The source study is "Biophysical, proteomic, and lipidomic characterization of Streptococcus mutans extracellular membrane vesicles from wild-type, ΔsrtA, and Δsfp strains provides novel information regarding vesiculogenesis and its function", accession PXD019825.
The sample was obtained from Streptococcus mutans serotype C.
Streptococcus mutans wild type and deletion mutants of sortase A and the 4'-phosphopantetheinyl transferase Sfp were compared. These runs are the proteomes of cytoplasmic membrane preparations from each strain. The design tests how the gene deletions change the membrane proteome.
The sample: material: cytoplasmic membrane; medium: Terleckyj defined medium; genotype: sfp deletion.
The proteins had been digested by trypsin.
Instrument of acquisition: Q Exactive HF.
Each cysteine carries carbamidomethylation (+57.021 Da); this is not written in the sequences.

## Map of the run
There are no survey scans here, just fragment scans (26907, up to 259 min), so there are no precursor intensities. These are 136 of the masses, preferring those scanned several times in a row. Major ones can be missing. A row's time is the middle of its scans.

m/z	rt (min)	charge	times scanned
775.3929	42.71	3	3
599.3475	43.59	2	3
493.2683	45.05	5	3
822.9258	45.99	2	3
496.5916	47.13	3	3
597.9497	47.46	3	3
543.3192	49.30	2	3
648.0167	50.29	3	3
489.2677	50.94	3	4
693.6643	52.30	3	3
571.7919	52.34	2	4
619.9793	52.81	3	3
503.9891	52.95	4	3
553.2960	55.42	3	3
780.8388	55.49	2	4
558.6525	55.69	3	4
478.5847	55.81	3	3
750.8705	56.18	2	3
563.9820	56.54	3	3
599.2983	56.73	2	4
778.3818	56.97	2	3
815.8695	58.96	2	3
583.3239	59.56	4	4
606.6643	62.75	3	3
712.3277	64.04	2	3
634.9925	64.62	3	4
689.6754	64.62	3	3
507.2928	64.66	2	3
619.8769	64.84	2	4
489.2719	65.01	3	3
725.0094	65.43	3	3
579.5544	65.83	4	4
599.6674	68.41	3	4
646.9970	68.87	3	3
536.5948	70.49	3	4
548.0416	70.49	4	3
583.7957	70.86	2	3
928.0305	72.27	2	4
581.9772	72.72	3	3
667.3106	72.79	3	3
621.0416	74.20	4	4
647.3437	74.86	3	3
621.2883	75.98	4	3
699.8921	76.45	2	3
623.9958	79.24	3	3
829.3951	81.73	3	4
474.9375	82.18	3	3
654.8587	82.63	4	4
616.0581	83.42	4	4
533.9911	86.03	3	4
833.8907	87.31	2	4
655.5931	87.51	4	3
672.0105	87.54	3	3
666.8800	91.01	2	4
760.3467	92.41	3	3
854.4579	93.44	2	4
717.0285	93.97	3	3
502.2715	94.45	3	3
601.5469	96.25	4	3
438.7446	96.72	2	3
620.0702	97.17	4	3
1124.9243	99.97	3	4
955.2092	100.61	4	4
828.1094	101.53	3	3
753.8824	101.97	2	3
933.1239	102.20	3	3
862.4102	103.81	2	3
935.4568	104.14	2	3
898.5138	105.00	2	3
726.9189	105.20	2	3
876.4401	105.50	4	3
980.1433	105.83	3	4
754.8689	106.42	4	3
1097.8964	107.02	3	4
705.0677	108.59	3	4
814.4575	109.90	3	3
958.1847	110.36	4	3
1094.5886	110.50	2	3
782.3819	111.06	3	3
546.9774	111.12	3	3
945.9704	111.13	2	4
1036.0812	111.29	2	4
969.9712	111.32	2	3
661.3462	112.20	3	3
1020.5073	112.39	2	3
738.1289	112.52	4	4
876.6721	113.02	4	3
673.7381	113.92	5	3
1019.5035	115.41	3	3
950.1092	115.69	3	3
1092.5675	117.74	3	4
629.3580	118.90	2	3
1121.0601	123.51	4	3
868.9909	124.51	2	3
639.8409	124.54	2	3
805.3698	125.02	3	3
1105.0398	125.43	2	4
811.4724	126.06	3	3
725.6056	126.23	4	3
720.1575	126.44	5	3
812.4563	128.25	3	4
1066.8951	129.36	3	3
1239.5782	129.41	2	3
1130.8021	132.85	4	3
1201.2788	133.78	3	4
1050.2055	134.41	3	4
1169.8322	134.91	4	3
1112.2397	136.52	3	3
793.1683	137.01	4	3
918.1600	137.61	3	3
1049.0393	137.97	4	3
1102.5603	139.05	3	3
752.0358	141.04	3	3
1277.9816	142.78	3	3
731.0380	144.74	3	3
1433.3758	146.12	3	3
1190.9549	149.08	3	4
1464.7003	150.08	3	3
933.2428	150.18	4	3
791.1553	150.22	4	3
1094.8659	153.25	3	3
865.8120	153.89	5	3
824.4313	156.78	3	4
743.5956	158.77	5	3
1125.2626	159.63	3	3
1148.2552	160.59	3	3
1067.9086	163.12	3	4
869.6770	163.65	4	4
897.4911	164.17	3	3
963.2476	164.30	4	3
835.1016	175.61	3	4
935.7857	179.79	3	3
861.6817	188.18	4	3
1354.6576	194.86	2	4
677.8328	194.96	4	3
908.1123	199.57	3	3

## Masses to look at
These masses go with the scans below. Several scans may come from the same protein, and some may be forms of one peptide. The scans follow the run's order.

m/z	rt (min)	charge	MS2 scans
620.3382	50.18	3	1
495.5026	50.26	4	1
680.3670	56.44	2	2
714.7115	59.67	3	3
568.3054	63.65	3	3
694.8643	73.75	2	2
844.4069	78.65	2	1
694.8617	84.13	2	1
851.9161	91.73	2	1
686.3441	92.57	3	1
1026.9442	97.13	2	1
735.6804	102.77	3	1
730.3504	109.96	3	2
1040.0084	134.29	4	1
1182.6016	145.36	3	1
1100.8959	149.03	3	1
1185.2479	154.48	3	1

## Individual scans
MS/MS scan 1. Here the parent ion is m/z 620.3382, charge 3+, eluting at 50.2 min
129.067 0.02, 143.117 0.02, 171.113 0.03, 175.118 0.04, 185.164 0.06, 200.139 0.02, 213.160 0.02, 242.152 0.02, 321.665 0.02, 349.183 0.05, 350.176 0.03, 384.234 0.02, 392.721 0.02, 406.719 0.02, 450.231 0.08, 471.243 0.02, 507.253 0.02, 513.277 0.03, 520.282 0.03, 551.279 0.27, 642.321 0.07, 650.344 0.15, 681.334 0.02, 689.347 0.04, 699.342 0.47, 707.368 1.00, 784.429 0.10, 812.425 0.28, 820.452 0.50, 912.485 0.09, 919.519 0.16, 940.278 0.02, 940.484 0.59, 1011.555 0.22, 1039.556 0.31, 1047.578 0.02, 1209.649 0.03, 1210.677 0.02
Proposed peptides:
  RVQEEGLQVIGVTTSSR, probability 0.99
Matched peaks: 143.12 is internal-GL-CO | 171.11 is internal-GL | 175.12 is y1 | 185.16 is internal-VI-CO | 213.16 is internal-VI | 242.15 is internal-LQ | 321.67 is b5^2+ | 349.18 is y3 | 350.18 is b6^2+ | 384.23 is b3 | 406.72 is b7^2+ | 450.23 is y4 | 513.28 is b4 | 520.28 is b9^2+ | 551.28 is y5 | 642.32 is b5 | 650.34 is y6 | 681.33 is b6-H2O | 699.34 is b6 | 707.37 is y7 | 784.43 is a7 | 812.43 is b7 | 820.45 is y8 | 912.49 is a8 | 919.52 is y9 | 940.48 is b8 | 1011.56 is a9 | 1039.56 is b9 | 1047.58 is y10 | 1209.65 is b11

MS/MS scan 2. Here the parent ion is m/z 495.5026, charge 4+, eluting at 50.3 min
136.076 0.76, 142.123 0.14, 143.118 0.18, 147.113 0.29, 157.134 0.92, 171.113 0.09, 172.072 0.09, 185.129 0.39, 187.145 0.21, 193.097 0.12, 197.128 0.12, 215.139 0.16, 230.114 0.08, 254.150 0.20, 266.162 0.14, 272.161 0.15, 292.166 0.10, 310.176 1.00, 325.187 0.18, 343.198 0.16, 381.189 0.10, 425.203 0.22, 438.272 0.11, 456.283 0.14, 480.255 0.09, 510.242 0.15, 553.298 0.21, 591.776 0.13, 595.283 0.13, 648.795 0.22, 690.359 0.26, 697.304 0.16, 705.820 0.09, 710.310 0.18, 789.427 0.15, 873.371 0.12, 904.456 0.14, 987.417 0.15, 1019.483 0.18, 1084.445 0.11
Proposed peptides:
  ALLTGLNGGYDDVHKDYK, probability 0.99
Matched peaks: 136.08 is immonium Y | 143.12 is internal-GL-CO | 147.11 is y1 | 157.13 is a2 | 171.11 is internal-GL | 172.07 is internal-NG | 185.13 is b2 | 187.15 is internal-LT-CO | 197.13 is internal-LT-H2O | 215.14 is internal-LT | 254.15 is internal-LTG-H2O | 266.16 is internal-HK | 272.16 is internal-LTG | 292.17 is y2-H2O | 310.18 is y2 | 381.19 is internal-HKD | 425.20 is y3 | 438.27 is b5-H2O | 456.28 is b5 | 480.26 is internal-DVHK | 510.24 is y8^2+ | 553.30 is y4 | 591.78 is y9^2+ | 648.80 is y11^2+ | 690.36 is y5 | 697.30 is y12-NH3^2+ | 705.82 is y12^2+ | 789.43 is y6 | 904.46 is y7 | 1019.48 is y8

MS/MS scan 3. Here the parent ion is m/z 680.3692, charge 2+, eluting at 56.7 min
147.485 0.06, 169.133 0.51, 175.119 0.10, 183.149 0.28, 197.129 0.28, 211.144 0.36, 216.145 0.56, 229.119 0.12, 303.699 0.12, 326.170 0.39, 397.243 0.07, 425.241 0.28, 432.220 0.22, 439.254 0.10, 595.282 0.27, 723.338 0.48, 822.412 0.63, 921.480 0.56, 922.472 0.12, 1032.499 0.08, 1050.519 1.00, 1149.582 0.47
Proposed peptides:
  LPVEVVQYGAER, probability 0.99
Matched peaks: 169.13 is internal-PV-CO | 175.12 is y1 | 183.15 is a2 | 197.13 is internal-PV | 211.14 is b2 | 229.12 is internal-VE | 326.17 is internal-PVE | 425.24 is internal-PVEV | 432.22 is y4 | 439.25 is b4 | 595.28 is y5 | 723.34 is y6 | 822.41 is y7 | 921.48 is y8 | 1032.50 is y9-H2O | 1050.52 is y9 | 1149.58 is y10

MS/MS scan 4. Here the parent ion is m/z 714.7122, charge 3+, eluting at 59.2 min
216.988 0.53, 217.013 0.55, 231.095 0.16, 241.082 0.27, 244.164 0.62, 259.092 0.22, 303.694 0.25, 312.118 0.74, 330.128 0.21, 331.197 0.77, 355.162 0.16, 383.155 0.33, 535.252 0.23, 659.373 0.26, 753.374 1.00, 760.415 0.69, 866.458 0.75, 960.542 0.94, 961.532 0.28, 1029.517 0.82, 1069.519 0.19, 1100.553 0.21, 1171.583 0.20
Proposed peptides:
  KLDFAHANDGISLTTQVSPK, probability 0.90
Matched peaks: 244.16 is y2 | 331.20 is y3 | 535.25 is b10^2+ | 659.37 is y6 | 760.42 is y7 | 960.54 is y9 | 1069.52 is b10
Probable co-eluting peptide: EEAAYLSYENIK/2 at m/z 715.35, with 259.09 is b2 | 330.13 is b3 | 753.37 is y6 | 866.46 is y7 | 1029.52 is y8 | 1100.55 is y9

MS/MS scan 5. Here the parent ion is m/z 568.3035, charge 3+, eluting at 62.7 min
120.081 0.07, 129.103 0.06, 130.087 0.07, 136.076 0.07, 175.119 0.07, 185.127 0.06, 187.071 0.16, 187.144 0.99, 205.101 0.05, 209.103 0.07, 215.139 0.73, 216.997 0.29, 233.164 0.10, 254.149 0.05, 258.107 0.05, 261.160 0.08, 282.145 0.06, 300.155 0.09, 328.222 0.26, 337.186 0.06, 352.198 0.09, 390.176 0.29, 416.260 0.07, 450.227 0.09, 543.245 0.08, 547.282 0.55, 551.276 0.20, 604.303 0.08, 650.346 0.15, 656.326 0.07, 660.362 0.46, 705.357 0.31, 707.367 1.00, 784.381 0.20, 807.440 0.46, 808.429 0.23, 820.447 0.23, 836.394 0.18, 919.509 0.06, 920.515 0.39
Against scan 1, the neutral mass is about 156.10 Da lighter. Recurring here: that scan's y1, y4, y5, y6, y7, y8 and y9. Shifted by that mass: scan 1's b6 to 543.25 (b5 here), b7 to 656.33 (b6 here), b8 to 784.38 (b7 here).
Proposed peptides:
  VQEEGLQVIGVTTSSR, probability 0.99
Matched peaks: 175.12 is y1 | 282.15 is internal-EGL-H2O | 300.16 is internal-EGL | 450.23 is y4 | 543.25 is b5 | 551.28 is y5 | 650.35 is y6 | 656.33 is b6 | 707.37 is y7 | 784.38 is b7 | 820.45 is y8 | 919.51 is y9

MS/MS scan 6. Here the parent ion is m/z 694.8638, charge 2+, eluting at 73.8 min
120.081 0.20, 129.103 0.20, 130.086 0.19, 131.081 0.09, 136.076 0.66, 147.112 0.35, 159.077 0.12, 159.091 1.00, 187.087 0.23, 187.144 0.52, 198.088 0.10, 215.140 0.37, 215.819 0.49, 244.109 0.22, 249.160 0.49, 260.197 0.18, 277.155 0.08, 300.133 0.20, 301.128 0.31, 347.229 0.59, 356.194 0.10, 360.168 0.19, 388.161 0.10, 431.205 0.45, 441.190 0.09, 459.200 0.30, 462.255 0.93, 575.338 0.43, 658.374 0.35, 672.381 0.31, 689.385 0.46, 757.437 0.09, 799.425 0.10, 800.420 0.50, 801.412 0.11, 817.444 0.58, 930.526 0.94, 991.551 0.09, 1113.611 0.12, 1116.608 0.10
Proposed peptides:
  ASGGWLQNLN(+0.98)SLK, probability 0.99
Matched peaks: 129.10 is y1-H2O | 130.09 is y1-NH3 | 131.08 is a2 | 147.11 is y1 | 159.08 is b2 | 159.09 is immonium W | 198.09 is b3-H2O | 244.11 is internal-GW | 260.20 is y2 | 301.13 is internal-GGW | 347.23 is y3 | 356.19 is internal-LQN | 388.16 is internal-SGGW | 431.21 is a5 | 441.19 is b5-H2O | 459.20 is b5 | 462.26 is y4 | 575.34 is y5 | 689.39 is y6 | 799.43 is y7-H2O | 800.42 is y7-NH3 | 817.44 is y7 | 930.53 is y8 | 1116.61 is y9

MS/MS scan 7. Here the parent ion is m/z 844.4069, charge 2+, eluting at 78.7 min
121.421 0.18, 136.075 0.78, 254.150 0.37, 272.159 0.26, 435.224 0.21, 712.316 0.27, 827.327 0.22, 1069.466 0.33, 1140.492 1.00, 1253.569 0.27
Proposed peptides: no confident match

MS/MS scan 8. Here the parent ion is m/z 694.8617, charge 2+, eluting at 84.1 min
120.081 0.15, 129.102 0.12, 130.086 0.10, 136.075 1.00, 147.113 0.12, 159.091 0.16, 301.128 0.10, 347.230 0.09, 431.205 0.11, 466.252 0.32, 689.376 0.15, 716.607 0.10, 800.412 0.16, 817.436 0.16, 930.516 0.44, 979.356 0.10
Same precursor as scan 6, but 10 min later. Shared peaks include that scan's y1, y3, y6, y7 and y8.
Proposed peptides:
  ASGGWLQNLN(+0.98)SLK, probability 0.60
  ASGGWLQN(+0.98)LNSLK, probability 0.30
Matched peaks (first sequence): 129.10 is y1-H2O | 130.09 is y1-NH3 | 147.11 is y1 | 159.09 is immonium W | 301.13 is internal-GGW | 347.23 is y3 | 689.38 is y6 | 800.41 is y7-NH3 | 817.44 is y7 | 930.52 is y8

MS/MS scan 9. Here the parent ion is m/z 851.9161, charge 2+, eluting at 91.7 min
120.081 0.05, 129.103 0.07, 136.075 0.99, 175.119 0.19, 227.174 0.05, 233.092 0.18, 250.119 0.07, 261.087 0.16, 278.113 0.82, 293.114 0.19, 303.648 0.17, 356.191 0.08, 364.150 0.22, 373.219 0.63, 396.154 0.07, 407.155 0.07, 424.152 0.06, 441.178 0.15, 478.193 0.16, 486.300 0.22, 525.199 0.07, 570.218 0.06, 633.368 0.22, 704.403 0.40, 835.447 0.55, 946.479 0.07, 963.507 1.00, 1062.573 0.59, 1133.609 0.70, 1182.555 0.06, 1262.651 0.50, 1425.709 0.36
Proposed peptides:
  YNYEAVQMAFLPTR, probability 0.99
Matched peaks: 120.08 is immonium F | 136.08 is immonium Y | 175.12 is y1 | 250.12 is a2 | 261.09 is b2-NH3 | 278.11 is b2 | 293.11 is internal-YE | 356.19 is y3-NH3 | 364.15 is internal-YEA | 373.22 is y3 | 407.16 is internal-NYE | 424.15 is b3-NH3 | 441.18 is b3 | 478.19 is internal-NYEA | 486.30 is y4 | 570.22 is b4 | 633.37 is y5 | 704.40 is y6 | 835.45 is y7 | 946.48 is y8-NH3 | 963.51 is y8 | 1062.57 is y9 | 1133.61 is y10 | 1262.65 is y11 | 1425.71 is y12

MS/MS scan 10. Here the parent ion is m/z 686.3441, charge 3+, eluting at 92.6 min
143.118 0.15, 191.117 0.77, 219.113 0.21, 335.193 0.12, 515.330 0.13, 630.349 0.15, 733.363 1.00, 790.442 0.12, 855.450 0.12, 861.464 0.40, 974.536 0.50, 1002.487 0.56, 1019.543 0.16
Proposed peptides:
  AFESNAADYILKPFEQGR at M+1, probability 0.60
Matched peaks: 191.12 is a2 | 219.11 is b2 | 733.36 is y6 | 861.46 is y7 | 974.54 is y8

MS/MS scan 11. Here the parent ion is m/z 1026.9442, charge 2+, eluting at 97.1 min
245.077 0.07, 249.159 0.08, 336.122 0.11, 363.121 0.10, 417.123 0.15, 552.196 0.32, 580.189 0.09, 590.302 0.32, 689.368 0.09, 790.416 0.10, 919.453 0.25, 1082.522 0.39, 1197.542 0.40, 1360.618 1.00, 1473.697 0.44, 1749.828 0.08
Proposed peptides:
  DEDGYIYDYETVGNFPR, probability 0.99
Matched peaks: 245.08 is b2 | 417.12 is b4 | 580.19 is b5 | 590.30 is y5 | 689.37 is y6 | 790.42 is y7 | 919.45 is y8 | 1082.52 is y9 | 1197.54 is y10 | 1360.62 is y11 | 1473.70 is y12

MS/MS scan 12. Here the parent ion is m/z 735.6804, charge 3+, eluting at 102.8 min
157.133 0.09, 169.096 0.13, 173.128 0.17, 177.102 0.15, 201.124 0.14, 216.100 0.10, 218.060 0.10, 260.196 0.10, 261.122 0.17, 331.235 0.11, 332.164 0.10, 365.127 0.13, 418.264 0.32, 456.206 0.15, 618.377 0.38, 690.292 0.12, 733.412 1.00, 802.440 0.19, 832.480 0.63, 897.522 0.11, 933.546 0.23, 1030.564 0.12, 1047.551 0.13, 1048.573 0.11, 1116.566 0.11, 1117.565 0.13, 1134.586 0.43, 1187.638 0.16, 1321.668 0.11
Proposed peptides:
  ANM(+15.99)GFGICGFSNTVDSLSAIK, probability 0.90
Matched peaks: 201.12 is y4-NH3^2+ | 218.06 is internal-CG | 260.20 is y2 | 331.24 is y3 | 365.13 is internal-CGF | 418.26 is y4 | 618.38 is y6 | 690.29 is b7-NH3 | 733.41 is y7 | 832.48 is y8 | 1047.55 is y10 | 1117.57 is y11-NH3 | 1134.59 is y11 | 1321.67 is y13-NH3

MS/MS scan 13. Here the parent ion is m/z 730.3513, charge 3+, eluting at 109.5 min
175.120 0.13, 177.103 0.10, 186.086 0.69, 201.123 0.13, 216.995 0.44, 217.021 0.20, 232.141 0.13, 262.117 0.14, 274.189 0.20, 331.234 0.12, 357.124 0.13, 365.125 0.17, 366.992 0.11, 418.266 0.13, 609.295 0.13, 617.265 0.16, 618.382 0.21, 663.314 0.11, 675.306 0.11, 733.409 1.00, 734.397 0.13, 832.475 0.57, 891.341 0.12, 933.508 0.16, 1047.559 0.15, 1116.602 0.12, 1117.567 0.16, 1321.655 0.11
Against scan 12, this peptide measures about 15.99 Da lighter. Recurring here: that scan's y3, y4, y6, y7, y8 and y10.
Proposed peptides:
  ANMGFGICGFSNTVDSLSAIK, probability 0.90
Matched peaks: 186.09 is b2 | 201.12 is y4-NH3^2+ | 262.12 is internal-GFG | 331.23 is y3 | 357.12 is b4-NH3 | 365.13 is internal-CGF | 418.27 is y4 | 618.38 is y6 | 733.41 is y7 | 832.48 is y8 | 891.34 is b9-NH3 | 1047.56 is y10 | 1116.60 is y11-H2O | 1117.57 is y11-NH3 | 1321.66 is y13-NH3

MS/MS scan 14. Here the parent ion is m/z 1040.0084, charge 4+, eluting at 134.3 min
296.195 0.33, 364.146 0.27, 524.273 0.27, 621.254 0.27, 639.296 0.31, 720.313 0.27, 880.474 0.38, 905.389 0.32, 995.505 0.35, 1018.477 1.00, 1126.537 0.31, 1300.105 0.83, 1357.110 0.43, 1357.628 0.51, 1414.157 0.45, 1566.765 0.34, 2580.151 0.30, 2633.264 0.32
Proposed peptides:
  TFDEQVANLVTILDGYFEGGGQHVNLNVMDLKDVYDK, probability 0.90
Matched peaks: 364.15 is b3 | 524.27 is y4 | 621.25 is b5 | 639.30 is y5 | 720.31 is b6 | 880.47 is y7 | 905.39 is b8 | 995.51 is y8 | 1018.48 is b9 | 1126.54 is y9 | 1357.11 is y24^2+ | 1566.77 is y13 | 2580.15 is y23-H2O

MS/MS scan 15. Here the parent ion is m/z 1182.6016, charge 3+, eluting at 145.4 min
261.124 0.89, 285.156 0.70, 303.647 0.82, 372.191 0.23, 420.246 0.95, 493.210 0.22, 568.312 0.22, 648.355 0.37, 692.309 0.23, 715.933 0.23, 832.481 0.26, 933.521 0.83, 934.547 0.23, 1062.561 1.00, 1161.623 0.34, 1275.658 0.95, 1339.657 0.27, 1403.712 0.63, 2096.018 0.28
Proposed peptides:
  NAVSTIFQSYNLLPYMTAQQNVETALDISSVK, probability 0.90
Matched peaks: 261.12 is internal-PY | 285.16 is b3 | 372.19 is b4 | 420.25 is y4 | 493.21 is internal-PYMT | 568.31 is b6-H2O | 648.36 is y6 | 692.31 is internal-PYMTAQ | 832.48 is y8 | 933.52 is y9 | 1062.56 is y10 | 1161.62 is y11 | 1275.66 is y12 | 1403.71 is y13

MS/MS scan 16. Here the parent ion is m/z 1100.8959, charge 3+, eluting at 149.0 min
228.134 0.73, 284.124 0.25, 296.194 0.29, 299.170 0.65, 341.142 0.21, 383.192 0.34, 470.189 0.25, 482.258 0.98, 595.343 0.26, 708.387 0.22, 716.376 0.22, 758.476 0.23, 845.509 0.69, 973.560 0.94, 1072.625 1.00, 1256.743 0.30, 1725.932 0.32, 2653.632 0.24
Proposed peptides:
  DAPVVILDEATAYTDPENEALVQSSIAQLVK at M+1, probability 0.75
  DAPVVILDEATAYTDPEN(+0.98)EALVQSSIAQLVK, probability 0.15
Matched peaks (first sequence): 228.13 is internal-VQ | 284.12 is b3 | 296.19 is internal-PVV | 341.14 is internal-PEN | 383.19 is b4 | 470.19 is internal-PENE | 482.26 is b5 | 595.34 is b6 | 758.48 is y7 | 845.51 is y8 | 973.56 is y9 | 1072.63 is y10 | 1256.74 is y12 | 1725.93 is y16

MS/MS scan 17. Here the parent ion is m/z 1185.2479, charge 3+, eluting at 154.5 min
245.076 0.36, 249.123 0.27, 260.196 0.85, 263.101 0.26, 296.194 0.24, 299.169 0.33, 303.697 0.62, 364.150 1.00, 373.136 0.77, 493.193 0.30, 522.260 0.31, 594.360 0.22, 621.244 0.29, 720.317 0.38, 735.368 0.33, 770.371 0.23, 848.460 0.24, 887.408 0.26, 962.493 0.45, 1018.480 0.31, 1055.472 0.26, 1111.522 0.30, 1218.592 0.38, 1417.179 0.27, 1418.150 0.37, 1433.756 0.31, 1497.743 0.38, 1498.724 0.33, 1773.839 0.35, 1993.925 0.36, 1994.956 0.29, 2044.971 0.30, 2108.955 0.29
Proposed peptides:
  TFDEQVANLVTILDGYFEGGGQHVNLNVM(+15.99)DLK at M+1, probability 0.95
Matched peaks: 245.08 is internal-DE | 249.12 is b2 | 260.20 is y2 | 263.10 is internal-FD | 299.17 is internal-QVA | 364.15 is b3 | 373.14 is internal-DEQ | 493.19 is b4 | 522.26 is y4 | 621.24 is b5 | 720.32 is b6 | 735.37 is y6 | 848.46 is y7 | 962.49 is y8 | 1018.48 is b9 | 1111.52 is y20^2+ | 1218.59 is b11 | 1497.74 is y14 | 1773.84 is y16 | 1993.93 is y18 | 2044.97 is y19-CH4SO | 2108.96 is y19

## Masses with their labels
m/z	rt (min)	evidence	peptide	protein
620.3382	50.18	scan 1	RVQEEGLQVIGVTTSSR	rpiA
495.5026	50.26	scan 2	ALLTGLNGGYDDVHKDYK	pfl
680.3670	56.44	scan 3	LPVEVVQYGAER	rpiA
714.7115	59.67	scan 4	KLDFAHANDGISLTTQVSPK	pfl
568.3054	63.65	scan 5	VQEEGLQVIGVTTSSR	rpiA
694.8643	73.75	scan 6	ASGGWLQNLN(+0.98)SLK	pfl
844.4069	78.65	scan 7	no label	-
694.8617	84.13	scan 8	ASGGWLQNLN(+0.98)SLK (site uncertain)	pfl
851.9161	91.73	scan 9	YNYEAVQMAFLPTR	pfl
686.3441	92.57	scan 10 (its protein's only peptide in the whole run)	AFESNAADYILKPFEQGR at M+1 (uncertain)	lytR, if the peptide is right (rests on one peptide)
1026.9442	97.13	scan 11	DEDGYIYDYETVGNFPR	pfl
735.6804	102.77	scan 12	ANM(+15.99)GFGICGFSNTVDSLSAIK	pfl
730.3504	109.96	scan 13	ANMGFGICGFSNTVDSLSAIK	pfl
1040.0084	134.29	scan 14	TFDEQVANLVTILDGYFEGGGQHVNLNVMDLKDVYDK	pfl
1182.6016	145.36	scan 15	NAVSTIFQSYNLLPYMTAQQNVETALDISSVK	ABC transporter ATP-binding protein (A0AAX1K4P6)
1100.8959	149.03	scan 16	DAPVVILDEATAYTDPENEALVQSSIAQLVK at M+1 (uncertain)	ABC transporter ATP-binding protein (A0AAX1K4R3)
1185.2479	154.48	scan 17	TFDEQVANLVTILDGYFEGGGQHVNLNVM(+15.99)DLK at M+1	pfl

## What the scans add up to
- Scans 1, 3 and 5: 3 peptides of Ribose-5-phosphate isomerase A (rpiA, Q8DTT9). These scans cover residues 40-56 and 132-143 of its 225 residues.
- Scans 2, 4, 6, 8, 9, 11, 12, 13, 14 and 17: 8 peptides of Formate acetyltransferase (pfl, Q59934). These scans cover residues 441-458, 504-517, 520-540, 549-565, 651-683 and 688-724 of its 775 residues.